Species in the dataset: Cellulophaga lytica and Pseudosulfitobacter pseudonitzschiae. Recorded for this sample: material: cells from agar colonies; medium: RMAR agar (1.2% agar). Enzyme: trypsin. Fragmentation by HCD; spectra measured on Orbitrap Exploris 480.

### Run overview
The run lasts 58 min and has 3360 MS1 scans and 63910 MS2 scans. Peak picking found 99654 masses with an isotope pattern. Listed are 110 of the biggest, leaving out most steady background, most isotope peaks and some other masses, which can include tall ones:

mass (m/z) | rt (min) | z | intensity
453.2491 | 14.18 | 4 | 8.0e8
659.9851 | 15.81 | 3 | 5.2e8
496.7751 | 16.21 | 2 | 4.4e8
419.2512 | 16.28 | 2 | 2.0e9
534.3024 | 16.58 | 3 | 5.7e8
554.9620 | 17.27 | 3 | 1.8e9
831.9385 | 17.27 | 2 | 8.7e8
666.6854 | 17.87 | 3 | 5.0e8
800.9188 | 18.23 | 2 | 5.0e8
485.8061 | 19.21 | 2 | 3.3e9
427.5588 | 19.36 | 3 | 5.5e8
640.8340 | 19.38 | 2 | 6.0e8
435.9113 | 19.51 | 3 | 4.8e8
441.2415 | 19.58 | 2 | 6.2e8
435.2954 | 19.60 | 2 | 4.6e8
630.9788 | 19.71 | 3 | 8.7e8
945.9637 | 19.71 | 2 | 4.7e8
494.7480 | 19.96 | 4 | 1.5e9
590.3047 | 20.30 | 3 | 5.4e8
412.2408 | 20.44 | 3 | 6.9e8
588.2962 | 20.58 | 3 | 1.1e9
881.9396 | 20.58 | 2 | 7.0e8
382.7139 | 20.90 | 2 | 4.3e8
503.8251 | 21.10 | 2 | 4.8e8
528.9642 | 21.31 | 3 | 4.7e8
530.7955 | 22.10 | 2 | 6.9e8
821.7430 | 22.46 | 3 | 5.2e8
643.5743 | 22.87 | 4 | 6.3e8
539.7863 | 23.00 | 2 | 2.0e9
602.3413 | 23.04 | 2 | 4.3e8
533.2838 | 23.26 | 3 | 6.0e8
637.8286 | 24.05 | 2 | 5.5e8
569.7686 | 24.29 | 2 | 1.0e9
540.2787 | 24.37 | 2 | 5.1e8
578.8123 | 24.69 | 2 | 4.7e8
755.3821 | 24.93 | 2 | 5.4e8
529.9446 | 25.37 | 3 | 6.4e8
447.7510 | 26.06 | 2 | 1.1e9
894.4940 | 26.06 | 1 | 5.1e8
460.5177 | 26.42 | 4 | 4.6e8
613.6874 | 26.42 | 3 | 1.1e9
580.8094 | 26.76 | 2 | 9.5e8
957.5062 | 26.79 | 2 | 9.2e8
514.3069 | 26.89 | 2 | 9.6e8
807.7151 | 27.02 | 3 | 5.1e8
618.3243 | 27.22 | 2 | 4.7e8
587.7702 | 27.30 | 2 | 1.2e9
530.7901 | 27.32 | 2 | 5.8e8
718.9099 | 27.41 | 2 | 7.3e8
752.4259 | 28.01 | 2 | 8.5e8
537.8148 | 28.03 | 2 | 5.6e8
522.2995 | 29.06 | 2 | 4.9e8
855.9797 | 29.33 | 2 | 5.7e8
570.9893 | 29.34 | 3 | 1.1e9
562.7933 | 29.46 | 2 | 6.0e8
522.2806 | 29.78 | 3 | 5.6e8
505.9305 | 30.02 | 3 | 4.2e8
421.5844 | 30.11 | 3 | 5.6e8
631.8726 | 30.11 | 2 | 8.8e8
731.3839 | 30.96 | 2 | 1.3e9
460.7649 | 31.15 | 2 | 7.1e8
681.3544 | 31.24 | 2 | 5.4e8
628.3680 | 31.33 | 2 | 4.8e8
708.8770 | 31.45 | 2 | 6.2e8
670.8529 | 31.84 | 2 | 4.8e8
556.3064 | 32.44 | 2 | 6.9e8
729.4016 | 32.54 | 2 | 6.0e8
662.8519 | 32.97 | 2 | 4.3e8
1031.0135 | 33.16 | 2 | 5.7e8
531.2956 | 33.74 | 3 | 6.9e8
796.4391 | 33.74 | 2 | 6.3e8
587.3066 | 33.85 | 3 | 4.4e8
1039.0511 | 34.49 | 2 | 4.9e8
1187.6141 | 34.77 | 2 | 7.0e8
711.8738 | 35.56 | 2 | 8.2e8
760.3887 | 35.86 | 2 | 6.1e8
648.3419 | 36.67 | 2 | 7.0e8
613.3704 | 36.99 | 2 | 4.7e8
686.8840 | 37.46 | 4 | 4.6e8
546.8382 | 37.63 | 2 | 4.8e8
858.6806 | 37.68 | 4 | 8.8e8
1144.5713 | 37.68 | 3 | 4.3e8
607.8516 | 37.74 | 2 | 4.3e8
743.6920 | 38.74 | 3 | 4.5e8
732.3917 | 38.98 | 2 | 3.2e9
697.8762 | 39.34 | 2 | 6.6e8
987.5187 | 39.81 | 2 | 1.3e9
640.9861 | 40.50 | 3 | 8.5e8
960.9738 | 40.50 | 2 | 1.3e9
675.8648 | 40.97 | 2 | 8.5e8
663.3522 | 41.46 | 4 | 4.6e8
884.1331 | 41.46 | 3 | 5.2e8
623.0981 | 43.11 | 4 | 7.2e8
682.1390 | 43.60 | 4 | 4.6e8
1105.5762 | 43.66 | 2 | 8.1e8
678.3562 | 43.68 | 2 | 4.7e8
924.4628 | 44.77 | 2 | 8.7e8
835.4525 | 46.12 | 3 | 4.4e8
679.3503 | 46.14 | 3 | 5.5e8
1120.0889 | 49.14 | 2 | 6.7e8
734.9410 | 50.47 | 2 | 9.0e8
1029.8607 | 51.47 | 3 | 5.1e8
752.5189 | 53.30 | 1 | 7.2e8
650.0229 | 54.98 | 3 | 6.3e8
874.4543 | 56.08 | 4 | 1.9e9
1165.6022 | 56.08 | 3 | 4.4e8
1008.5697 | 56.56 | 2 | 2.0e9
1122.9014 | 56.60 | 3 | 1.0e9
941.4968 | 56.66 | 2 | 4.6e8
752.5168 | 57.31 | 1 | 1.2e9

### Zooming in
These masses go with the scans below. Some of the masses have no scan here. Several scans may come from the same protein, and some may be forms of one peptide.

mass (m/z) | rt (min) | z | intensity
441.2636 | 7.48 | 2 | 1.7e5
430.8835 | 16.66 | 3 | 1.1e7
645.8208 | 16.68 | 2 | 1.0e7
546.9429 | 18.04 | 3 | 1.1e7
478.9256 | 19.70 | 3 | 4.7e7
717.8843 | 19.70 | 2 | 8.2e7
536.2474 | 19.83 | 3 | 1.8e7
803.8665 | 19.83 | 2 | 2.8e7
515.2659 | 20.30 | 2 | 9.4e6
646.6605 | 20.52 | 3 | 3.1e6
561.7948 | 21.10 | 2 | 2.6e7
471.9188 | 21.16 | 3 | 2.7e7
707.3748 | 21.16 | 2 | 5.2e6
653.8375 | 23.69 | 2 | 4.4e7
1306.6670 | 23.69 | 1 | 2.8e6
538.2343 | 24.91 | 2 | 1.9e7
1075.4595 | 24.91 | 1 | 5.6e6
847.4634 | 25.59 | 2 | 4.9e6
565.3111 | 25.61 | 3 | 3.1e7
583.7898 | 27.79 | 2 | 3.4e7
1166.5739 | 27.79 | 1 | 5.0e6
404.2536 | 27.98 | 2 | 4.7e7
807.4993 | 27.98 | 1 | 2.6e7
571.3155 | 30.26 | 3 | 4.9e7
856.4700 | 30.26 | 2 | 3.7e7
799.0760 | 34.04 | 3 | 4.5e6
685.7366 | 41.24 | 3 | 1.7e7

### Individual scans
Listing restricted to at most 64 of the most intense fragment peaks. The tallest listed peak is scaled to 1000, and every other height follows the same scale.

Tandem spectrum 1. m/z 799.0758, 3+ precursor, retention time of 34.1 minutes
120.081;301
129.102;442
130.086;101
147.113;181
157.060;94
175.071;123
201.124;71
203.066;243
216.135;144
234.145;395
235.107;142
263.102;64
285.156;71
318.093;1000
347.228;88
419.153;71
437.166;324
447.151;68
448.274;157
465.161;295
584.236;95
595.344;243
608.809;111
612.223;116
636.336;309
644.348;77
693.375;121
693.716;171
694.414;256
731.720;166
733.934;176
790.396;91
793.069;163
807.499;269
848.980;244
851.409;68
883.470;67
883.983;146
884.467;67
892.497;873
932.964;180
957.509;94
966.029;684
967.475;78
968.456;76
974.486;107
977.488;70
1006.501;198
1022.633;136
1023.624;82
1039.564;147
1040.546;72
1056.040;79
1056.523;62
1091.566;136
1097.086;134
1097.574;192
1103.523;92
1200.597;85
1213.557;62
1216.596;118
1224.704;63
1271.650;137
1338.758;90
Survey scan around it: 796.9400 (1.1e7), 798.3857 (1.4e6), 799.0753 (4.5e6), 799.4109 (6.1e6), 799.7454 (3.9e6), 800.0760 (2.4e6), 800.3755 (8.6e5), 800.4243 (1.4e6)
Labelled peaks: 147.113: y1 | 234.145: y2 | 347.228: y3 | 448.274: y4 | 595.344: y5 | 694.414: y6 | 807.499: y7 | 1022.633: y9 | 1224.704: y11 | 1338.758: y12 | 733.934: y13^2+ | 848.980: y15^2+ | 892.497: y16^2+ | 966.029: y17^2+ | 1039.564: y18^2+ | 693.375: y18^3+ | 1097.086: y19^2+ | 731.720: y19^3+ | 203.066: b2 | 318.093: b3 | 465.161: b4 | 612.223: b5 | 851.409: b15^2+ | 129.102: y1-H2O | 130.086: y1-NH3 | 216.135: y2-H2O | 883.983: y16-NH3^2+ | 957.509: y17-NH3^2+ | 447.151: b4-H2O | 175.071: a2 | 437.166: a4 | 584.236: a5 | 793.069: precursor-H2O^3+ | 201.124: internal IS | 235.107: internal FS | 263.102: internal DF | 120.081: immonium F
Peptide: SDDFFSTEKNTTSKLVFTISK (confidence 0.99)
Source protein: YceI family protein (Celly_0543, F0RA49)

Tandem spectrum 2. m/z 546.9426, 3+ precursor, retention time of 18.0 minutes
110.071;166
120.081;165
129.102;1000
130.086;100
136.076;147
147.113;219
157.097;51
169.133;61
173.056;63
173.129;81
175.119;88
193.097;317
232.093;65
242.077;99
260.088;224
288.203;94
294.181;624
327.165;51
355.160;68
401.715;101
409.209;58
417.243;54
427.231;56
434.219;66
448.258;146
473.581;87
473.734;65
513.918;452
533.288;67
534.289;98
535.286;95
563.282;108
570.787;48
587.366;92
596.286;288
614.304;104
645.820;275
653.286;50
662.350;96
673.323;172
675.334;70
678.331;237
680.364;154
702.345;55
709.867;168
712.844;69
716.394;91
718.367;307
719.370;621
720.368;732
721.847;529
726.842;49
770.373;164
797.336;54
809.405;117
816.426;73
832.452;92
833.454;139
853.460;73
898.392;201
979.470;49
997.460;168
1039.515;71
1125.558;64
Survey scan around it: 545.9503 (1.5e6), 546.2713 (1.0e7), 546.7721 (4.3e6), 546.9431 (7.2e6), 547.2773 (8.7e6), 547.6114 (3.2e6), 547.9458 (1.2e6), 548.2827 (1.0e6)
Labelled peaks: 147.113: y1 | 294.181: y2 | 409.209: y3 | 680.364: y6 | 809.405: y7 | 473.734: y8^2+ | 596.286: y11^2+ | 645.820: y12^2+ | 709.867: y13^2+ | 473.581: y13^3+ | 448.258: b4 | 673.323: b13^2+ | 129.102: y1-H2O | 130.086: y1-NH3 | 662.350: y6-H2O | 193.097: a2 | 110.071: immonium H | 120.081: immonium F | 136.076: immonium Y
Peptide: GYKVTGSHEGTLDFK (confidence 0.99)
Source protein: YceI family protein (Celly_0543, F0RA49)
Likely co-fragmented peptide: DGSIGQVQMR/2 at m/z 545.77, with 173.056: b2 | 175.119: y1 | 260.088: b3 | 434.219: y3 | 533.288: y4 | 718.367: y6

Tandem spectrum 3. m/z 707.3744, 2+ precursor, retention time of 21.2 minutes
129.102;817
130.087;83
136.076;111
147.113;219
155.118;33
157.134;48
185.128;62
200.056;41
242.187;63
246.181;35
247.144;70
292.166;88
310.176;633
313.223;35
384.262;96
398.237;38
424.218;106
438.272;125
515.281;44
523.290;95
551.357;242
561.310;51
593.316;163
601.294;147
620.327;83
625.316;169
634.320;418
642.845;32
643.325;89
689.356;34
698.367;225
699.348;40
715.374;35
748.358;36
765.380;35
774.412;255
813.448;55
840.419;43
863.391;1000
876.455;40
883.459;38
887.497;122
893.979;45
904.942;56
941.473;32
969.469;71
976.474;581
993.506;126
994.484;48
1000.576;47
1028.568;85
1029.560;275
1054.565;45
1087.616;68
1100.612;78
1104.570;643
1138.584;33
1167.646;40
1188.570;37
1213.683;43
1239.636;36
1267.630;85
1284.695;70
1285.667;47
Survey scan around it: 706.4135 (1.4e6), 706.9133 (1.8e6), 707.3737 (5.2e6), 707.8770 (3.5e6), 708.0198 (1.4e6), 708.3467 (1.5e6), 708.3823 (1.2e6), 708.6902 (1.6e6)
Labelled peaks: 147.113: y1 | 310.176: y2 | 438.272: y3 | 551.357: y4 | 813.448: y6 | 593.316: y9^2+ | 601.294: b5 | 748.358: b6 | 863.391: b7 | 976.474: b8 | 1104.570: b9 | 1267.630: b10 | 634.320: b10^2+ | 129.102: y1-H2O | 130.087: y1-NH3 | 292.166: y2-H2O | 625.316: b10-H2O^2+ | 1239.636: a10 | 698.367: precursor-H2O^2+ | 242.187: internal IK | 136.076: immonium Y
Peptide: IDRTDFDIKYK (confidence 0.99)
Source protein: YceI family protein (Celly_0543, F0RA49)
Likely co-fragmented peptide: AAGQSIIPTTTGAAR/2 at m/z 707.89, with 774.412: y8 | 887.497: y9 | 1000.576: y10 | 1087.616: y11

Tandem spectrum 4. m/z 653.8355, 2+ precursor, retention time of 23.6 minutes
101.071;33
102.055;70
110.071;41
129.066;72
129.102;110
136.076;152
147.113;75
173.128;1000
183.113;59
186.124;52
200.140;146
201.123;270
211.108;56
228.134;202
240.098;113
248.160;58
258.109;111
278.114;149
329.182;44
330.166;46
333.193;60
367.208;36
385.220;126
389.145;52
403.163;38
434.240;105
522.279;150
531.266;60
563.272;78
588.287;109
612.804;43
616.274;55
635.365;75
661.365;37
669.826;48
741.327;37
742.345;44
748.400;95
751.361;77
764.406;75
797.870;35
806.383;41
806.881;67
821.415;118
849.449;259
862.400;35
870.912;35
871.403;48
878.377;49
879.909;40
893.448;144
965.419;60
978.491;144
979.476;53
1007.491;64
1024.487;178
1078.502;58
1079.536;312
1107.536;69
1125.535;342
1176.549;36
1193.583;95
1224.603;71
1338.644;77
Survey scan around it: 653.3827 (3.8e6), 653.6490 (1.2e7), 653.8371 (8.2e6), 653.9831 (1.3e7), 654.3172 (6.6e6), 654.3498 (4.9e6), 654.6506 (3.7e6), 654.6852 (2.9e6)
Labelled peaks: 147.113: y1 | 333.193: y2 | 434.240: y3 | 661.365: y5 | 748.400: y6 | 849.449: y7 | 978.491: y8 | 1079.536: y9 | 1193.583: y10 | 228.134: b2 | 329.182: b3 | 129.102: y1-H2O | 531.266: y9-H2O^2+ | 1176.549: y10-NH3 | 588.287: y10-H2O^2+ | 211.108: b2-NH3 | 200.140: a2 | 102.055: immonium E
Peptide: INTETSNITWK (confidence 0.99)
Source protein: YceI family protein (Celly_0543, F0RA49)
Likely co-fragmented peptide: SLEQYNVTMEEIHHTK/3 at m/z 653.65, with 201.123: b2 | 248.160: y2 | 330.166: b3 | 385.220: y3 | 522.279: y4 | 635.365: y5 | 764.406: y6 | 893.448: y7 | 1024.487: y8 | 1125.535: y9 | 1224.603: y10 | 1338.644: y11

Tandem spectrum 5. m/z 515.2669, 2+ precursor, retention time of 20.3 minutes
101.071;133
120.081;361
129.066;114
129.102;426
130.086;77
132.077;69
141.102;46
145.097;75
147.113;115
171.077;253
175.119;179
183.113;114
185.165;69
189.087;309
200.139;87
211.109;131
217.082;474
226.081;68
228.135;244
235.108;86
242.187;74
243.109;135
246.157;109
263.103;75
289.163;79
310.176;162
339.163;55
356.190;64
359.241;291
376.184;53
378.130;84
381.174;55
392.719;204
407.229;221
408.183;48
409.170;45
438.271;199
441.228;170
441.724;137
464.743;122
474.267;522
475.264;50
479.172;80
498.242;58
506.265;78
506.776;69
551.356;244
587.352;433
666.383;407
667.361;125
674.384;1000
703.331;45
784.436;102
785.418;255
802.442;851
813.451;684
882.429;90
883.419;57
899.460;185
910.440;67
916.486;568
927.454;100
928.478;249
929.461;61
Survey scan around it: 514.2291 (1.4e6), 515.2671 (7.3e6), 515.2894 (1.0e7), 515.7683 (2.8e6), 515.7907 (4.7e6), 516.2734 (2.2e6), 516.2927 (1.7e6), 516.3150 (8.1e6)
Compared with scan 3, the neutral mass is about 384.22 Da lighter. Recurring here: scan 3's y1, y2, y3, y4 and y6. Shifted by that mass: that scan's b5 to 217.082 (b2 here), b7 to 479.172 (b4 here), b10 to 883.419 (b7 here).
Labelled peaks: 147.113: y1 | 310.176: y2 | 438.271: y3 | 551.356: y4 | 666.383: y5 | 813.451: y6 | 407.229: y6^2+ | 928.478: y7 | 464.743: y7^2+ | 217.082: b2 | 479.172: b4 | 883.419: b7 | 129.102: y1-H2O | 130.086: y1-NH3 | 703.331: b6-NH3 | 189.087: a2 | 506.265: precursor-H2O^2+ | 376.184: internal FDI | 378.130: internal DFD | 120.081: immonium F
Peptide: TDFDIKYK (confidence 0.99)
Source protein: YceI family protein (Celly_0543, F0RA49)

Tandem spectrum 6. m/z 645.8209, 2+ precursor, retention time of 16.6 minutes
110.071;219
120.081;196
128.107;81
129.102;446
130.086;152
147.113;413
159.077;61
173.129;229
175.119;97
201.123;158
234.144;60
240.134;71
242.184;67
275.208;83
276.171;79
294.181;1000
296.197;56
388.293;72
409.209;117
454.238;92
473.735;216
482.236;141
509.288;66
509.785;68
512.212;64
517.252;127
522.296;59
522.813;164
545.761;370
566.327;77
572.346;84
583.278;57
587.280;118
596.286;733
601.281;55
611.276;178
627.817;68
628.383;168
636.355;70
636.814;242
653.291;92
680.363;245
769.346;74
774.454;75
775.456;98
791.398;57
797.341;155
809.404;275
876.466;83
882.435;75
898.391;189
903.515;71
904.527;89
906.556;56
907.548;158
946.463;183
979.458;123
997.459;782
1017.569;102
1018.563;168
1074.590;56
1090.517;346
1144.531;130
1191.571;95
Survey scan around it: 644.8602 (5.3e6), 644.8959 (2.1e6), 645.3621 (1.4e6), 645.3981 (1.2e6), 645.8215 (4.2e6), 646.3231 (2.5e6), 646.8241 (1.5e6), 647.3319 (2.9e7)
Relative to scan 2, this peptide measures about 348.18 Da lighter. The peaks in common include scan 2's y1, y2, y3, y6, y7, y8^2+ and y11^2+.
Labelled peaks: 147.113: y1 | 294.181: y2 | 409.209: y3 | 522.296: y4 | 680.363: y6 | 809.404: y7 | 946.463: y8 | 473.735: y8^2+ | 517.252: y9^2+ | 1090.517: y10 | 545.761: y10^2+ | 1191.571: y11 | 596.286: y11^2+ | 201.123: b2 | 482.236: b5 | 611.276: b6 | 769.346: b8 | 882.435: b9 | 997.459: b10 | 1144.531: b11 | 129.102: y1-H2O | 130.086: y1-NH3 | 276.171: y2-H2O | 791.398: y7-H2O | 587.280: y11-H2O^2+ | 240.134: b3-H2O | 979.458: b10-H2O | 173.129: a2 | 454.238: a5 | 636.814: precursor-H2O^2+ | 159.077: internal TG | 110.071: immonium H | 120.081: immonium F
Peptide: VTGSHEGTLDFK (confidence 0.99)
Source protein: YceI family protein (Celly_0543, F0RA49)

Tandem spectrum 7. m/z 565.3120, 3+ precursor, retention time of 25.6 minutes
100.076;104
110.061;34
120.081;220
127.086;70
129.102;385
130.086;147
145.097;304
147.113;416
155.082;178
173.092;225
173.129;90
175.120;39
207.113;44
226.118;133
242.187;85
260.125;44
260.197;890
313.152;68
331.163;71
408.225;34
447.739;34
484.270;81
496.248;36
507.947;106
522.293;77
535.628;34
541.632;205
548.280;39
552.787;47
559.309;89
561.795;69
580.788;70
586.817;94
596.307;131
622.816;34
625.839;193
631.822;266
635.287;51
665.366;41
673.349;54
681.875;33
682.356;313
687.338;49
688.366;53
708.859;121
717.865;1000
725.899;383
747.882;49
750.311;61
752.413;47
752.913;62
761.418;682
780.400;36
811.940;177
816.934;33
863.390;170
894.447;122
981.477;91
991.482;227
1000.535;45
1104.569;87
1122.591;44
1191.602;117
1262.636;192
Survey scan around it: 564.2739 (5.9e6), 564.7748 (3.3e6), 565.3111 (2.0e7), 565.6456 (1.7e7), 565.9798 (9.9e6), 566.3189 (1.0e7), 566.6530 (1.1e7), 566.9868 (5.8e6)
Labelled peaks: 147.113: y1 | 260.197: y2 | 522.293: y4 | 447.739: y7^2+ | 561.795: y9^2+ | 625.839: y10^2+ | 725.899: y12^2+ | 484.270: y12^3+ | 761.418: y13^2+ | 507.947: y13^3+ | 811.940: y14^2+ | 541.632: y14^3+ | 173.092: b2 | 331.163: b4 | 586.817: b11^2+ | 717.865: b13^2+ | 129.102: y1-H2O | 130.086: y1-NH3 | 242.187: y2-H2O | 991.482: y8-H2O | 496.248: y8-H2O^2+ | 1104.569: y9-H2O | 552.787: y9-H2O^2+ | 752.413: y13-H2O^2+ | 155.082: b2-H2O | 226.118: b3-H2O | 313.152: b4-H2O | 708.859: b13-H2O^2+ | 145.097: a2 | 559.309: precursor-H2O^3+ | 260.125: internal TAS | 120.081: immonium F | 752.913: y13-H2O^2+ iso1
Peptide: ATASLKIDRTDFDIK (confidence 0.99)
Source protein: YceI family protein (Celly_0543, F0RA49)

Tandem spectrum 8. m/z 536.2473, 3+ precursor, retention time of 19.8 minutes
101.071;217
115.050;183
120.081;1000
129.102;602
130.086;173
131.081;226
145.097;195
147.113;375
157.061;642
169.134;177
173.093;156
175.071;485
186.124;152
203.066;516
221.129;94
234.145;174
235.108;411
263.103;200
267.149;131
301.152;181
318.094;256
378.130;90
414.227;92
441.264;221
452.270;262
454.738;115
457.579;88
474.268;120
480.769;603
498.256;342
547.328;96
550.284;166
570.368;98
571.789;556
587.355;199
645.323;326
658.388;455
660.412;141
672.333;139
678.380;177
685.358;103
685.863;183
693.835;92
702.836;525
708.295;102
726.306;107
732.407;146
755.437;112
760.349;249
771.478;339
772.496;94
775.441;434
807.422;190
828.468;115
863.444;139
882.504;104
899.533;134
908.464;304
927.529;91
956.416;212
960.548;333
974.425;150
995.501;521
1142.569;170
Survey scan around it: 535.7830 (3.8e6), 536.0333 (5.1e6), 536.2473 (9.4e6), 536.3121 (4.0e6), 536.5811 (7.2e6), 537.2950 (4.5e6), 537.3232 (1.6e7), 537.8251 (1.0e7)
Relative to scan 1, the neutral mass is about 788.49 Da lighter. Shared peaks include scan 1's b2, b3, y1 and y2. Moved by the same mass, divided by the ion's charge: that scan's y12 to 550.284 (y5 here), y15^2+ to 454.738 (y8^2+ here), y16^2+ to 498.256 (y9^2+ here), y17^2+ to 571.789 (y10^2+ here), y18^2+ to 645.323 (y11^2+ here).
Labelled peaks: 147.113: y1 | 234.145: y2 | 550.284: y5 | 678.380: y6 | 807.422: y7 | 908.464: y8 | 454.738: y8^2+ | 995.501: y9 | 498.256: y9^2+ | 1142.569: y10 | 571.789: y10^2+ | 645.323: y11^2+ | 702.836: y12^2+ | 760.349: y13^2+ | 203.066: b2 | 318.094: b3 | 129.102: y1-H2O | 130.086: y1-NH3 | 693.835: y12-H2O^2+ | 175.071: a2 | 235.108: internal FS | 263.103: internal DF | 378.130: internal DDF | 120.081: immonium F
Peptide: SDDFFSTEKNTTSK (confidence 0.99)
Source protein: YceI family protein (Celly_0543, F0RA49)
Likely co-fragmented peptide: TAQLALNNVK/2 at m/z 536.31, with 173.093: b2 | 301.152: b3 | 474.268: y4 | 587.355: y5 | 658.388: y6 | 771.478: y7 | 899.533: y8

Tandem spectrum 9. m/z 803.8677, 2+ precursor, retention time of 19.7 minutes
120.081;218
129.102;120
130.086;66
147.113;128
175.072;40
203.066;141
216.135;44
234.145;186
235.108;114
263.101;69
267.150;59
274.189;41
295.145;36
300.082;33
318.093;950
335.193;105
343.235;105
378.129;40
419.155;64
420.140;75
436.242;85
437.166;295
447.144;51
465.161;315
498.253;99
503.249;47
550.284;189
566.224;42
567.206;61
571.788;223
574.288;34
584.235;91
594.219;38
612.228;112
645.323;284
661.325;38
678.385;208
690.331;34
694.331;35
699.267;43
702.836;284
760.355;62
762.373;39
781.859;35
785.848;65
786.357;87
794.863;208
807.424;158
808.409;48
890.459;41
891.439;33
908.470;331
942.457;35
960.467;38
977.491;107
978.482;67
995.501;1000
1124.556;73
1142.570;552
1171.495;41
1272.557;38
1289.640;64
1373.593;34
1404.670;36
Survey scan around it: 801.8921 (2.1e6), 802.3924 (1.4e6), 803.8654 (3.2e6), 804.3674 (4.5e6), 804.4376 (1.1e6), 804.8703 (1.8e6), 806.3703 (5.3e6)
Same neutral mass as scan 8, at another charge and at about the same time. The peaks in common include that scan's y8, y9, y9^2+, y10, y10^2+, y11^2+, y12^2+ and y13^2+.
Labelled peaks: 147.113: y1 | 234.145: y2 | 335.193: y3 | 436.242: y4 | 550.284: y5 | 678.385: y6 | 807.424: y7 | 908.470: y8 | 995.501: y9 | 498.253: y9^2+ | 1142.570: y10 | 571.788: y10^2+ | 1289.640: y11 | 645.323: y11^2+ | 1404.670: y12 | 702.836: y12^2+ | 760.355: y13^2+ | 203.066: b2 | 318.093: b3 | 465.161: b4 | 612.228: b5 | 699.267: b6 | 1171.495: b10 | 1373.593: b12 | 129.102: y1-H2O | 130.086: y1-NH3 | 216.135: y2-H2O | 890.459: y8-H2O | 891.439: y8-NH3 | 977.491: y9-H2O | 978.482: y9-NH3 | 1124.556: y10-H2O | 694.331: y12-NH3^2+ | 300.082: b3-H2O | 594.219: b5-H2O | 175.072: a2 | 437.166: a4 | 584.235: a5 | 794.863: precursor-H2O^2+ | 235.108: internal FS | 263.101: internal DF | 267.150: internal FF-CO | 295.145: internal FF | 378.129: internal DDF | 120.081: immonium F
Peptide: SDDFFSTEKNTTSK (confidence 0.99)
Source protein: YceI family protein (Celly_0543, F0RA49)

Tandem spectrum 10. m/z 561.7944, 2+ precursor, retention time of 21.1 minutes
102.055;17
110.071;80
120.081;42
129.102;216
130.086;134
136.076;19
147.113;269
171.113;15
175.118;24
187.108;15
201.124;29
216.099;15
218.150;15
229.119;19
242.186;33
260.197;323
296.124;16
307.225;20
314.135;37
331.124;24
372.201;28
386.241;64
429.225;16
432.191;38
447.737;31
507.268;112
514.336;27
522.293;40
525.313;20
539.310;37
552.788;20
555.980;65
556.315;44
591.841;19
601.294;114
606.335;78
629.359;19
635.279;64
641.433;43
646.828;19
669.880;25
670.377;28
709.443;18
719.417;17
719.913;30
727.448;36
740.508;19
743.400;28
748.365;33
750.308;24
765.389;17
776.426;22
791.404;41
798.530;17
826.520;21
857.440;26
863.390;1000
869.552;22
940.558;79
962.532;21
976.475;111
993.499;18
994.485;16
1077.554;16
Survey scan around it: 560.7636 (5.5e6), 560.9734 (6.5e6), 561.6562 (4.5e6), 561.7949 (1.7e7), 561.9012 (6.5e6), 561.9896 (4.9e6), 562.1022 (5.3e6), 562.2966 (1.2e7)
Compared with scan 3, the neutral mass is about 291.16 Da lighter. The peaks in common include scan 3's b5, b6, b7, b8 and y1. Moved by the same mass, divided by the ion's charge: scan 3's y4 to 260.197 (y2 here), y6 to 522.293 (y4 here), y9^2+ to 447.737 (y7^2+ here).
Labelled peaks: 147.113: y1 | 260.197: y2 | 522.293: y4 | 447.737: y7^2+ | 229.119: b2 | 601.294: b5 | 748.365: b6 | 863.390: b7 | 976.475: b8 | 129.102: y1-H2O | 130.086: y1-NH3 | 242.186: y2-H2O | 201.124: a2 | 552.788: precursor-H2O^2+ | 120.081: immonium F
Peptide: IDRTDFDIK (confidence 0.99)
Source protein: YceI family protein (Celly_0543, F0RA49)
Likely co-fragmented peptide: KKALTVVEPTDATSATNDVSFDKPAAK/5 at m/z 561.70, with 218.150: y2 | 386.241: y4 | 514.336: y5 | 629.359: y6 | 641.433: b6 | 740.508: b7 | 776.426: y7 | 869.552: b8 | 962.532: y9 | 1077.554: y10

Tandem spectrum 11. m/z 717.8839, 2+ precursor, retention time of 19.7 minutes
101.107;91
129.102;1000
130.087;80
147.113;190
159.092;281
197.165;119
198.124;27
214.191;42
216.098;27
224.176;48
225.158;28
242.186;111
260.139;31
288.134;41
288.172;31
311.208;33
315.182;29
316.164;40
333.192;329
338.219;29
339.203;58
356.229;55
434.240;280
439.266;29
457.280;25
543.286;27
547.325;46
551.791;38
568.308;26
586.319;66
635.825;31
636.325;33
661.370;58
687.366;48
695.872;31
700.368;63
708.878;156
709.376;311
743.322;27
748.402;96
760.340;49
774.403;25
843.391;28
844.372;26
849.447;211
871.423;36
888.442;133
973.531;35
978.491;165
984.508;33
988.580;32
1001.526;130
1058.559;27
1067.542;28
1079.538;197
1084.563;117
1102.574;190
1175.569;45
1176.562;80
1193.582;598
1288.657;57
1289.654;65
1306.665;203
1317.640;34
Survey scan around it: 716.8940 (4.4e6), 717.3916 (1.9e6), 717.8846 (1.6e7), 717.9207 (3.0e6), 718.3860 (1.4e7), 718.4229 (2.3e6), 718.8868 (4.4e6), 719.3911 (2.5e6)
Relative to scan 4, the neutral mass is about 128.10 Da heavier. Recurring here: that scan's y2, y3, y5, y6, y7, y8, y9 and y10. Shifted by that mass: scan 4's b2 to 356.229 (b3 here), b3 to 457.280 (b4 here).
Labelled peaks: 147.113: y1 | 333.192: y2 | 434.240: y3 | 547.325: y4 | 661.370: y5 | 748.402: y6 | 849.447: y7 | 978.491: y8 | 1079.538: y9 | 1193.582: y10 | 1306.665: y11 | 242.186: b2 | 356.229: b3 | 457.280: b4 | 586.319: b5 | 687.366: b6 | 774.403: b7 | 888.442: b8 | 1001.526: b9 | 1102.574: b10 | 551.791: b10^2+ | 1288.657: b11 | 129.102: y1-H2O | 130.087: y1-NH3 | 315.182: y2-H2O | 316.164: y2-NH3 | 1175.569: y10-H2O | 1176.562: y10-NH3 | 224.176: b2-H2O | 225.158: b2-NH3 | 338.219: b3-H2O | 339.203: b3-NH3 | 439.266: b4-H2O | 568.308: b5-H2O | 871.423: b8-NH3 | 984.508: b9-NH3 | 1084.563: b10-H2O | 635.825: b11-H2O^2+ | 101.107: a1 | 214.191: a2 | 973.531: a9 | 708.878: precursor-H2O^2+ | 709.376: precursor-NH3^2+ | 216.098: internal NT | 260.139: internal TW-CO | 288.134: internal TW | 159.092: immonium W | 636.325: b11-H2O^2+ iso1 | 1289.654: b11 iso1
Peptide: KINTETSNITWK (confidence 0.99)
Source protein: YceI family protein (Celly_0543, F0RA49)

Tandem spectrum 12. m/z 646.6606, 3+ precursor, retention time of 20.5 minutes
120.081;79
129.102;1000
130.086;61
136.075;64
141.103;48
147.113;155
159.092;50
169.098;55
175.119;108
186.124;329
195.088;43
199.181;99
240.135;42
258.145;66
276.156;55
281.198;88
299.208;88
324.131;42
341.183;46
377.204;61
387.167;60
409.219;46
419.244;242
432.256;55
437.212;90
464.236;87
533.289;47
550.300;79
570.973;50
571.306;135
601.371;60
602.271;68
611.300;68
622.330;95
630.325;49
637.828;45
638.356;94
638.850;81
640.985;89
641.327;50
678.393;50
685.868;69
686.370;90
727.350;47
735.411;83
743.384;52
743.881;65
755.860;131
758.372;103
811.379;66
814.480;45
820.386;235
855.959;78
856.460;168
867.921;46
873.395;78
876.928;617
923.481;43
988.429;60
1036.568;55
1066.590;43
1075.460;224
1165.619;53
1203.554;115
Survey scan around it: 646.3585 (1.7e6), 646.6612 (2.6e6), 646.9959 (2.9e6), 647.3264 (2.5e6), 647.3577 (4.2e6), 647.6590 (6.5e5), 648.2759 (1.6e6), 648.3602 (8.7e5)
Labelled peaks: 147.113: y1 | 276.156: y2 | 377.204: y3 | 464.236: y4 | 611.300: y5 | 758.372: y6 | 873.395: y7 | 988.429: y8 | 1075.460: y9 | 1203.554: y10 | 727.350: y12^2+ | 755.860: y13^2+ | 820.386: y14^2+ | 876.928: y15^2+ | 186.124: b2 | 299.208: b3 | 622.330: b6 | 735.411: b7 | 432.256: b8^2+ | 533.289: b10^2+ | 129.102: y1-H2O | 130.086: y1-NH3 | 258.145: y2-H2O | 811.379: y14-H2O^2+ | 867.921: y15-H2O^2+ | 169.098: b2-NH3 | 281.198: b3-H2O | 141.103: b3-H2O^2+ | 640.985: precursor-NH3^3+ | 195.088: internal GH | 324.131: internal EGH | 437.212: internal LEGH | 120.081: immonium F
Peptide: GKLEGHLKSDDFFSTEK (confidence 0.99)
Source protein: YceI family protein (Celly_0543, F0RA49)

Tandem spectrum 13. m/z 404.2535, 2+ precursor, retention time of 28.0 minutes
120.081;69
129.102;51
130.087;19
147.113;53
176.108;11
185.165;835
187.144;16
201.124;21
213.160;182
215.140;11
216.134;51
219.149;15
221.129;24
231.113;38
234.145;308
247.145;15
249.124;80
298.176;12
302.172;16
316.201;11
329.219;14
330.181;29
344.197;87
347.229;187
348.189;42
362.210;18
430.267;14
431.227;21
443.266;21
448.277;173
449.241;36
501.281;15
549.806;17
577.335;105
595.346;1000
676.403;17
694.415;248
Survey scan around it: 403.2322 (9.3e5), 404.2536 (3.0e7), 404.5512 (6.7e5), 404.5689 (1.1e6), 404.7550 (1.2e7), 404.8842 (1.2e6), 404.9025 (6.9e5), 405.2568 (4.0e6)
Against scan 1, this peptide measures about 1587.71 Da lighter. Recurring here: that scan's y1, y2, y3, y4, y5 and y6.
Labelled peaks: 147.113: y1 | 234.145: y2 | 347.229: y3 | 448.277: y4 | 595.346: y5 | 298.176: y5^2+ | 694.415: y6 | 213.160: b2 | 129.102: y1-H2O | 130.087: y1-NH3 | 216.134: y2-H2O | 329.219: y3-H2O | 430.267: y4-H2O | 577.335: y5-H2O | 676.403: y6-H2O | 443.266: b4-H2O | 185.165: a2 | 187.144: internal TI-CO | 201.124: internal IS | 215.140: internal TI | 219.149: internal VF-CO | 221.129: internal FT-CO | 231.113: internal FT-H2O | 247.145: internal VF | 249.124: internal FT | 302.172: internal TIS | 330.181: internal VFT-H2O | 344.197: internal FTI-H2O | 348.189: internal VFT | 362.210: internal FTI | 449.241: internal FTIS | 120.081: immonium F
Peptide: LVFTISK (confidence 0.99)
Source protein: YceI family protein (Celly_0543, F0RA49)

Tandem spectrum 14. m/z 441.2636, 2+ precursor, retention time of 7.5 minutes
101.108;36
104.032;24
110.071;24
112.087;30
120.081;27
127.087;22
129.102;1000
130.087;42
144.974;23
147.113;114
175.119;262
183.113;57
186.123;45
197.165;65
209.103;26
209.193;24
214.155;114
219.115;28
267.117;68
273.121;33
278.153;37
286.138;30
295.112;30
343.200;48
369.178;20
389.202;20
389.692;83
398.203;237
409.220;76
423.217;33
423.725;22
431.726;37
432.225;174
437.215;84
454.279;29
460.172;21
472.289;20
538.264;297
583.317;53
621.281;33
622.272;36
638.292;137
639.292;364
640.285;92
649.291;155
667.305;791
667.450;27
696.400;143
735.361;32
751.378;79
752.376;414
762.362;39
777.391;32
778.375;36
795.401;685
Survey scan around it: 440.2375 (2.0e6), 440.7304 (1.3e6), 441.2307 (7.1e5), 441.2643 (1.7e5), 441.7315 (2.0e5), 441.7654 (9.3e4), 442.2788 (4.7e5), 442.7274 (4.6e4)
Labelled peaks: 147.113: y1 | 454.279: y4 | 583.317: y5 | 696.400: y6 | 186.123: b2 | 129.102: y1-H2O | 130.087: y1-NH3 | 101.108: immonium K | 110.071: immonium H
Peptide: GKLEGHLK (confidence 0.70) or something else (confidence 0.30)
Source protein: YceI family protein (Celly_0543, F0RA49), if the peptide is right

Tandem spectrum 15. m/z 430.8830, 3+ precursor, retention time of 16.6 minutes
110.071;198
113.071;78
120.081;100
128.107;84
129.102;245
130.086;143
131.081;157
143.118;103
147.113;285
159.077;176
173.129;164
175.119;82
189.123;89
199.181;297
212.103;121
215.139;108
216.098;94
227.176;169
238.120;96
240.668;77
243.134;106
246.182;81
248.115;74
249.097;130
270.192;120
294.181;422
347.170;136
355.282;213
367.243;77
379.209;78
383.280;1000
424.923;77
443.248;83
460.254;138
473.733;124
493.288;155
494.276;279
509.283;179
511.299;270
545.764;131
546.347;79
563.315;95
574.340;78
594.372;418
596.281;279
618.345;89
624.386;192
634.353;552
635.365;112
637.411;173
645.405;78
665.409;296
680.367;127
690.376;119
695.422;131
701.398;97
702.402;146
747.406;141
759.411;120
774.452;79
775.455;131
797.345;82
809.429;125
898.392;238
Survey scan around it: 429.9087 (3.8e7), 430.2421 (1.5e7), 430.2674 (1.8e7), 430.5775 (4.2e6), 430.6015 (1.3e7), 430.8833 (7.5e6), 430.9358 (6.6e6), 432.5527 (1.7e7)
Same neutral mass as scan 6, at another charge and at about the same time. Shared peaks include scan 6's y1, y2, y6, y8^2+, y10^2+ and y11^2+.
Labelled peaks: 147.113: y1 | 294.181: y2 | 680.367: y6 | 473.733: y8^2+ | 545.764: y10^2+ | 596.281: y11^2+ | 129.102: y1-H2O | 130.086: y1-NH3 | 173.129: a2 | 110.071: immonium H | 120.081: immonium F
Peptide: VTGSHEGTLDFK (confidence 0.99)
Source protein: YceI family protein (Celly_0543, F0RA49)
Likely co-fragmented peptide: RLIPNAIQHVK/3 at m/z 430.27, with 246.182: y2 | 270.192: b2 | 383.280: b3 | 511.299: y4 | 594.372: b5 | 624.386: y5 | 665.409: b6 | 695.422: y6

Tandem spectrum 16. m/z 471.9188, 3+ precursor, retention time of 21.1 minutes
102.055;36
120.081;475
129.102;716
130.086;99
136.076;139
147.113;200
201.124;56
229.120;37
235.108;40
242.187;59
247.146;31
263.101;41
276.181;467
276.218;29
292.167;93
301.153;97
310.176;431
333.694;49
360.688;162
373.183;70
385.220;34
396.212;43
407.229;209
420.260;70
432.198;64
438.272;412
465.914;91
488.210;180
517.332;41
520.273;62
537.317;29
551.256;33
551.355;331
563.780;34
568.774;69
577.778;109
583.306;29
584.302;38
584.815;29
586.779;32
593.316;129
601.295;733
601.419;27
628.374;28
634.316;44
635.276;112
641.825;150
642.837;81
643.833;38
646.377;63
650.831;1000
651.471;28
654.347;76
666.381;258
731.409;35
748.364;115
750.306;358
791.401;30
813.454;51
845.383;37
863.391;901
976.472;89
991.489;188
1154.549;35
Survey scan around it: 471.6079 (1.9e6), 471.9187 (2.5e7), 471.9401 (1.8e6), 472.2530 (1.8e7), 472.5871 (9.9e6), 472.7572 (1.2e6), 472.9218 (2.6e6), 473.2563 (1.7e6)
Same neutral mass as scan 3, in a different charge state and at about the same time. Shared peaks include scan 3's b8, b10^2+, y1, y2, y3, y4, y6 and y9^2+.
Labelled peaks: 147.113: y1 | 310.176: y2 | 438.272: y3 | 551.355: y4 | 276.181: y4^2+ | 666.381: y5 | 333.694: y5^2+ | 813.454: y6 | 407.229: y6^2+ | 593.316: y9^2+ | 650.831: y10^2+ | 229.120: b2 | 385.220: b3 | 601.295: b5 | 301.153: b5^2+ | 748.364: b6 | 863.391: b7 | 432.198: b7^2+ | 976.472: b8 | 634.316: b10^2+ | 129.102: y1-H2O | 130.086: y1-NH3 | 292.167: y2-H2O | 420.260: y3-H2O | 641.825: y10-H2O^2+ | 845.383: b7-H2O | 201.124: a2 | 465.914: precursor-H2O^3+ | 235.108: internal DF-CO | 242.187: internal IK | 263.101: internal DF | 373.183: internal DRT | 488.210: internal DRTD | 120.081: immonium F | 136.076: immonium Y
Peptide: IDRTDFDIKYK (confidence 0.99)
Source protein: YceI family protein (Celly_0543, F0RA49)
Likely co-fragmented peptide: KPVEEALEELKK/3 at m/z 471.61, with 517.332: y4 | 583.306: b5 | 646.377: y5 | 654.347: b6

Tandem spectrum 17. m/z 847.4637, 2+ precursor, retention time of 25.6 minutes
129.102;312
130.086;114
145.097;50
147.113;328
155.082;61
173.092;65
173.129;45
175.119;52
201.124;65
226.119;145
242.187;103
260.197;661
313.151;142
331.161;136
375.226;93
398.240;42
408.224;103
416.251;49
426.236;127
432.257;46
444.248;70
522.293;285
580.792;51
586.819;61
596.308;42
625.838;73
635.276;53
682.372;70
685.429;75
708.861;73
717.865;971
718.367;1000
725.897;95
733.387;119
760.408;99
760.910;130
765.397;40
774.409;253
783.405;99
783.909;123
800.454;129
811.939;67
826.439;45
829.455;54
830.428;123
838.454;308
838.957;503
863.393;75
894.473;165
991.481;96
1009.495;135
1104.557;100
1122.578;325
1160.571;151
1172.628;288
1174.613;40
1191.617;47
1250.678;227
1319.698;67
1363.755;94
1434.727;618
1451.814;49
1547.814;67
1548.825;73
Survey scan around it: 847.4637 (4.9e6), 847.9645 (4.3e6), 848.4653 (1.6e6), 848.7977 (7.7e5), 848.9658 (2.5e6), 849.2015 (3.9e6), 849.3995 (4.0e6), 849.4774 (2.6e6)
The same neutral mass as scan 7, at another charge and at about the same time. Shared peaks include scan 7's b11^2+, b13^2+, y1, y2, y4, y10^2+, y12^2+ and y14^2+.
Labelled peaks: 147.113: y1 | 260.197: y2 | 375.226: y3 | 522.293: y4 | 894.473: y7 | 1009.495: y8 | 1122.578: y9 | 1250.678: y10 | 625.838: y10^2+ | 1363.755: y11 | 682.372: y11^2+ | 725.897: y12^2+ | 811.939: y14^2+ | 173.092: b2 | 331.161: b4 | 444.248: b5 | 685.429: b7 | 800.454: b8 | 1172.628: b11 | 586.819: b11^2+ | 1319.698: b12 | 1434.727: b13 | 717.865: b13^2+ | 1547.814: b14 | 774.409: b14^2+ | 129.102: y1-H2O | 130.086: y1-NH3 | 242.187: y2-H2O | 991.481: y8-H2O | 1104.557: y9-H2O | 155.082: b2-H2O | 226.119: b3-H2O | 313.151: b4-H2O | 426.236: b5-H2O | 708.861: b13-H2O^2+ | 765.397: b14-H2O^2+ | 145.097: a2 | 416.251: a5 | 838.454: precursor-H2O^2+ | 838.957: precursor-NH3^2+ | 173.129: internal SL-CO | 201.124: internal SL | 718.367: b13^2+ iso1 | 1548.825: b14 iso1
Peptide: ATASLKIDRTDFDIK (confidence 0.99)
Source protein: YceI family protein (Celly_0543, F0RA49)

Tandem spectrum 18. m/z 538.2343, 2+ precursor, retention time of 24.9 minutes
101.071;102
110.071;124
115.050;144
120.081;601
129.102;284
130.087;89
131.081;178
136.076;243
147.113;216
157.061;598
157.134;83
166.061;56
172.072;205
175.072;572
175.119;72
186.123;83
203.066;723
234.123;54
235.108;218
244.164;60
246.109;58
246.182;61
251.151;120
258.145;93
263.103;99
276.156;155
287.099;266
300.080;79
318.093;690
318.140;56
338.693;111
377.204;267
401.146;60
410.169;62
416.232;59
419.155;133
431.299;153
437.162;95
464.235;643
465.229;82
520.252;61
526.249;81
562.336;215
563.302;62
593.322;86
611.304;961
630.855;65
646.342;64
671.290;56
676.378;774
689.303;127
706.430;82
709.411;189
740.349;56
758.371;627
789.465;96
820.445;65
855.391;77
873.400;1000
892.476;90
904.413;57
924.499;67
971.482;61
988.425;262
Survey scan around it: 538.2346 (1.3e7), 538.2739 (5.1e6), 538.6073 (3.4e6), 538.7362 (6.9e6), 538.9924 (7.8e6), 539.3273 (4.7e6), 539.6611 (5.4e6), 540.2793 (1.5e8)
Compared with scan 8, the neutral mass is about 531.27 Da lighter. Recurring here: that scan's b2, b3 and y1. Moved by the same mass: scan 8's y7 to 276.156 (y2 here), y8 to 377.204 (y3 here), y9 to 464.235 (y4 here), y10 to 611.304 (y5 here).
Labelled peaks: 147.113: y1 | 276.156: y2 | 377.204: y3 | 464.235: y4 | 611.304: y5 | 758.371: y6 | 873.400: y7 | 988.425: y8 | 203.066: b2 | 318.093: b3 | 129.102: y1-H2O | 130.087: y1-NH3 | 258.145: y2-H2O | 855.391: y7-H2O | 300.080: b3-H2O | 175.072: a2 | 235.108: internal FS | 263.103: internal DF | 410.169: internal DFF | 120.081: immonium F
Peptide: SDDFFSTEK (confidence 0.99)
Source protein: YceI family protein (Celly_0543, F0RA49)
Likely co-fragmented peptide: LHGMSYSQFMGKVK/3 at m/z 538.27, with 246.182: y2 | 251.151: b2 | 431.299: y4 | 562.336: y5 | 709.411: y6 | 924.499: y8

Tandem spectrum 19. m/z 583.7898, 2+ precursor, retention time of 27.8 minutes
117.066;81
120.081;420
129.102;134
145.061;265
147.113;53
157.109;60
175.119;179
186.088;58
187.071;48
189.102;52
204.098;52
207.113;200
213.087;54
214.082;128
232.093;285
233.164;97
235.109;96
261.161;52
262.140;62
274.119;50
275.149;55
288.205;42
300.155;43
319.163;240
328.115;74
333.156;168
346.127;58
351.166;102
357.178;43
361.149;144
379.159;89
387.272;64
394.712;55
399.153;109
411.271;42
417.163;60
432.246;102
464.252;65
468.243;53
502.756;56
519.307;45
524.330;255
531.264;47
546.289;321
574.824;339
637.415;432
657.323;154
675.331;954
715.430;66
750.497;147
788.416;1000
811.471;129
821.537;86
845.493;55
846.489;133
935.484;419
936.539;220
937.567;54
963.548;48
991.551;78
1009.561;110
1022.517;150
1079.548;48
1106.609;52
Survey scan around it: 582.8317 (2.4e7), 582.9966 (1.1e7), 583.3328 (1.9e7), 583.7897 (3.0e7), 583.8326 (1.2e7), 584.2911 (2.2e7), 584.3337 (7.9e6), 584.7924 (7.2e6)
Labelled peaks: 147.113: y1 | 262.140: y2 | 319.163: y3 | 432.246: y4 | 546.289: y5 | 675.331: y6 | 788.416: y7 | 394.712: y7^2+ | 935.484: y8 | 468.243: y8^2+ | 1022.517: y9 | 1079.548: y10 | 145.061: b2 | 232.093: b3 | 379.159: b4 | 129.102: y1-H2O | 657.323: y6-H2O | 502.756: y9-H2O^2+ | 531.264: y10-H2O^2+ | 214.082: b3-H2O | 361.149: b4-H2O | 117.066: a2 | 204.098: a3 | 351.166: a4 | 207.113: internal SF-CO | 233.164: internal FI-CO | 235.109: internal SF | 261.161: internal FI | 357.178: internal IEN | 120.081: immonium F
Peptide: SGSFIENLGDK (confidence 0.99)
Source protein: YceI family protein (Celly_0543, F0RA49)

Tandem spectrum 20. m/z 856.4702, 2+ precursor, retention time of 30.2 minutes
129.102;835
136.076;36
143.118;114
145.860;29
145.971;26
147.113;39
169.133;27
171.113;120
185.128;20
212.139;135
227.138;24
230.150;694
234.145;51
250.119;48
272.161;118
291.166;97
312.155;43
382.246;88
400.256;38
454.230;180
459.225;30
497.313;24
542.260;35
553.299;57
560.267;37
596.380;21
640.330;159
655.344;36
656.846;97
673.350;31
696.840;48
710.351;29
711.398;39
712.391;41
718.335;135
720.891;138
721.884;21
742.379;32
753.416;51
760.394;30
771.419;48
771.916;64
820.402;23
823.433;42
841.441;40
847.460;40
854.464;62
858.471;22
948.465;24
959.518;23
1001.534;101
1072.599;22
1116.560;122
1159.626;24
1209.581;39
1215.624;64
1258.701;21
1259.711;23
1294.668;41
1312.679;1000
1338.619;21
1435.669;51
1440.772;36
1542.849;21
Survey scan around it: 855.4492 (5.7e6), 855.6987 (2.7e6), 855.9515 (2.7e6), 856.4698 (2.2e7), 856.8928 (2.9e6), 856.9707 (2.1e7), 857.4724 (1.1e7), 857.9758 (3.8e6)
Labelled peaks: 147.113: y1 | 234.145: y2 | 291.166: y3 | 454.230: y4 | 553.299: y5 | 640.330: y6 | 753.416: y7 | 854.464: y8 | 1001.534: y9 | 1116.560: y10 | 1215.624: y11 | 1312.679: y12 | 656.846: y12^2+ | 1440.772: y13 | 720.891: y13^2+ | 771.419: y14^2+ | 171.113: b2 | 272.161: b3 | 400.256: b4 | 497.313: b5 | 596.380: b6 | 711.398: b7 | 858.471: b8 | 959.518: b9 | 1072.599: b10 | 1159.626: b11 | 1258.701: b12 | 129.102: y1-H2O | 1294.668: y12-H2O | 382.246: b4-H2O | 841.441: b8-NH3 | 143.118: a2 | 847.460: precursor-H2O^2+ | 212.139: internal TK-H2O | 230.150: internal TK | 312.155: internal PVD | 459.225: internal PVDF | 136.076: immonium Y | 771.916: y14^2+ iso1 | 1259.711: b12 iso1
Peptide: GITKPVDFTISVYGSK (confidence 0.99)
Source protein: YceI family protein (Celly_0543, F0RA49)

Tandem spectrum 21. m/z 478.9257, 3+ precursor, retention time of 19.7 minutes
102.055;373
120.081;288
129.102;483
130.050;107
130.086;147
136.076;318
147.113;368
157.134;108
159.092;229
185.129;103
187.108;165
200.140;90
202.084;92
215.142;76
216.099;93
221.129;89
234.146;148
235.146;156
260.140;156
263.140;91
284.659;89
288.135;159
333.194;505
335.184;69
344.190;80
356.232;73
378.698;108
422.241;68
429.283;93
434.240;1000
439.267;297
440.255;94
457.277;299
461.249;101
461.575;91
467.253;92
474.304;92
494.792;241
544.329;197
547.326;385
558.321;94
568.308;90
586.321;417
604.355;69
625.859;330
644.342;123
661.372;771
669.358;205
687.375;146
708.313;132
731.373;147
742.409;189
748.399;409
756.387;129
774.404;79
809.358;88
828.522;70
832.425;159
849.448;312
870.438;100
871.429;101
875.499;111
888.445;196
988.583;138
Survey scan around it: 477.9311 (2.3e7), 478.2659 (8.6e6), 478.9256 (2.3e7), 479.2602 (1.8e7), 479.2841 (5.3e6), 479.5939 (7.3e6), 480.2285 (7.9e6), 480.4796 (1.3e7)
Same neutral mass as scan 11, at another charge and at about the same time. The peaks in common include scan 11's b8, y1, y2, y3, y4, y5, y6 and y7.
Labelled peaks: 147.113: y1 | 333.194: y2 | 434.240: y3 | 547.326: y4 | 661.372: y5 | 748.399: y6 | 849.448: y7 | 356.232: b3 | 457.277: b4 | 586.321: b5 | 687.375: b6 | 344.190: b6^2+ | 774.404: b7 | 888.445: b8 | 129.102: y1-H2O | 130.086: y1-NH3 | 644.342: y5-NH3 | 731.373: y6-NH3 | 832.425: y7-NH3 | 439.267: b4-H2O | 440.255: b4-NH3 | 568.308: b5-H2O | 284.659: b5-H2O^2+ | 669.358: b6-H2O | 335.184: b6-H2O^2+ | 756.387: b7-H2O | 378.698: b7-H2O^2+ | 870.438: b8-H2O | 871.429: b8-NH3 | 429.283: a4 | 202.084: internal SN | 216.099: internal NT | 260.140: internal TW-CO | 288.135: internal TW | 102.055: immonium E | 159.092: immonium W
Peptide: KINTETSNITWK (confidence 0.99)
Source protein: YceI family protein (Celly_0543, F0RA49)

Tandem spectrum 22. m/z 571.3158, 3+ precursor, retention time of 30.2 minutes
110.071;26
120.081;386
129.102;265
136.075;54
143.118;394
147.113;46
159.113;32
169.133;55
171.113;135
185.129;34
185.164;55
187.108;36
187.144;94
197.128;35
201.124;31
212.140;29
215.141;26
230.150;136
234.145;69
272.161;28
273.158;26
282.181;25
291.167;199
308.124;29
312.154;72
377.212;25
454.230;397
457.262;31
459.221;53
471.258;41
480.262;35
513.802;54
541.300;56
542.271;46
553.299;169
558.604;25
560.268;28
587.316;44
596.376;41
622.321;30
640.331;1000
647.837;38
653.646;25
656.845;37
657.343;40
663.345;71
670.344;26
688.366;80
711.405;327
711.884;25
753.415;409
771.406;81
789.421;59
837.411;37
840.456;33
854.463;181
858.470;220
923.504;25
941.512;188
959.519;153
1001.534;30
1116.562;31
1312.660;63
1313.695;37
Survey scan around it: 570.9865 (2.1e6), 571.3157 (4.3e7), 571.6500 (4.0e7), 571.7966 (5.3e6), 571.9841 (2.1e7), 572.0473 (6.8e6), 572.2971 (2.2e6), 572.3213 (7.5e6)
The same neutral mass as scan 20, at another charge and at about the same time. The peaks in common include that scan's y5, y6, y7, y8, y9, y10, y12^2+ and y14^2+.
Labelled peaks: 147.113: y1 | 234.145: y2 | 291.167: y3 | 454.230: y4 | 553.299: y5 | 640.331: y6 | 753.415: y7 | 377.212: y7^2+ | 854.463: y8 | 1001.534: y9 | 1116.562: y10 | 656.845: y12^2+ | 771.406: y14^2+ | 171.113: b2 | 272.161: b3 | 596.376: b6 | 711.405: b7 | 858.470: b8 | 959.519: b9 | 480.262: b9^2+ | 129.102: y1-H2O | 273.158: y3-H2O | 622.321: y6-H2O | 312.154: y6-NH3^2+ | 647.837: y12-H2O^2+ | 711.884: y13-H2O^2+ | 840.456: b8-H2O | 941.512: b9-H2O | 471.258: b9-H2O^2+ | 143.118: a2 | 159.113: internal SV-CO | 169.133: internal PV-CO | 187.108: internal SV | 187.144: internal IT-CO | 197.128: internal PV | 201.124: internal IS | 212.140: internal TK-H2O | 215.141: internal IT | 230.150: internal TK | 308.124: internal YGS | 459.221: internal PVDF | 560.268: internal PVDFT | 120.081: immonium F | 136.075: immonium Y | 657.343: y12^2+ iso1
Peptide: GITKPVDFTISVYGSK (confidence 0.99)
Source protein: YceI family protein (Celly_0543, F0RA49)

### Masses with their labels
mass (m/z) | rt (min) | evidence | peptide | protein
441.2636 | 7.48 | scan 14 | GKLEGHLK (uncertain) | YceI family protein (F0RA49), if the peptide is right
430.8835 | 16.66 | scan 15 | VTGSHEGTLDFK | YceI family protein (F0RA49)
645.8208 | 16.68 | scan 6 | VTGSHEGTLDFK | YceI family protein (F0RA49)
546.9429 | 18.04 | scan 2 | GYKVTGSHEGTLDFK | YceI family protein (F0RA49)
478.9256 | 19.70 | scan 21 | KINTETSNITWK | YceI family protein (F0RA49)
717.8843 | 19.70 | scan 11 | KINTETSNITWK | YceI family protein (F0RA49)
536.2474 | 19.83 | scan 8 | SDDFFSTEKNTTSK | YceI family protein (F0RA49)
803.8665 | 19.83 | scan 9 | SDDFFSTEKNTTSK | YceI family protein (F0RA49)
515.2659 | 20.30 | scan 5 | TDFDIKYK | YceI family protein (F0RA49)
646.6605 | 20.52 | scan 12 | GKLEGHLKSDDFFSTEK | YceI family protein (F0RA49)
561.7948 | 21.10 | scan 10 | IDRTDFDIK | YceI family protein (F0RA49)
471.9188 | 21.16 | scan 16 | IDRTDFDIKYK | YceI family protein (F0RA49)
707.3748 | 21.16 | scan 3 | IDRTDFDIKYK | YceI family protein (F0RA49)
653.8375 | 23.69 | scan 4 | INTETSNITWK | YceI family protein (F0RA49)
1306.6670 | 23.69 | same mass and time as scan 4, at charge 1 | INTETSNITWK | YceI family protein (F0RA49)
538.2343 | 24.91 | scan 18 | SDDFFSTEK | YceI family protein (F0RA49)
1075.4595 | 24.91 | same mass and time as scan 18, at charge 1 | SDDFFSTEK | YceI family protein (F0RA49)
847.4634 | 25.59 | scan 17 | ATASLKIDRTDFDIK | YceI family protein (F0RA49)
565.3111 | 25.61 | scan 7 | ATASLKIDRTDFDIK | YceI family protein (F0RA49)
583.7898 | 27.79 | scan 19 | SGSFIENLGDK | YceI family protein (F0RA49)
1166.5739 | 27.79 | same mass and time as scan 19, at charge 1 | SGSFIENLGDK | YceI family protein (F0RA49)
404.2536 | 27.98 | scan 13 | LVFTISK | YceI family protein (F0RA49)
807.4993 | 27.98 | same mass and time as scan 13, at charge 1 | LVFTISK | YceI family protein (F0RA49)
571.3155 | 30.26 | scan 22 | GITKPVDFTISVYGSK | YceI family protein (F0RA49)
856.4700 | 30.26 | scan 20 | GITKPVDFTISVYGSK | YceI family protein (F0RA49)
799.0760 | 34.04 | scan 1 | SDDFFSTEKNTTSKLVFTISK | YceI family protein (F0RA49)
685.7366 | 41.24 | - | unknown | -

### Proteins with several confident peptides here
- Scans 1, 2, 3, 4, 5, 6, 7, 8, 9, 10, 11, 12, 13, 15, 16, 17, 18, 19, 20, 21 and 22: 15 peptides of YceI family protein (Celly_0543, F0RA49). These scans cover residues 24-50, 84-112 and 129-172 of its 186 residues. Scan 14 may belong here too.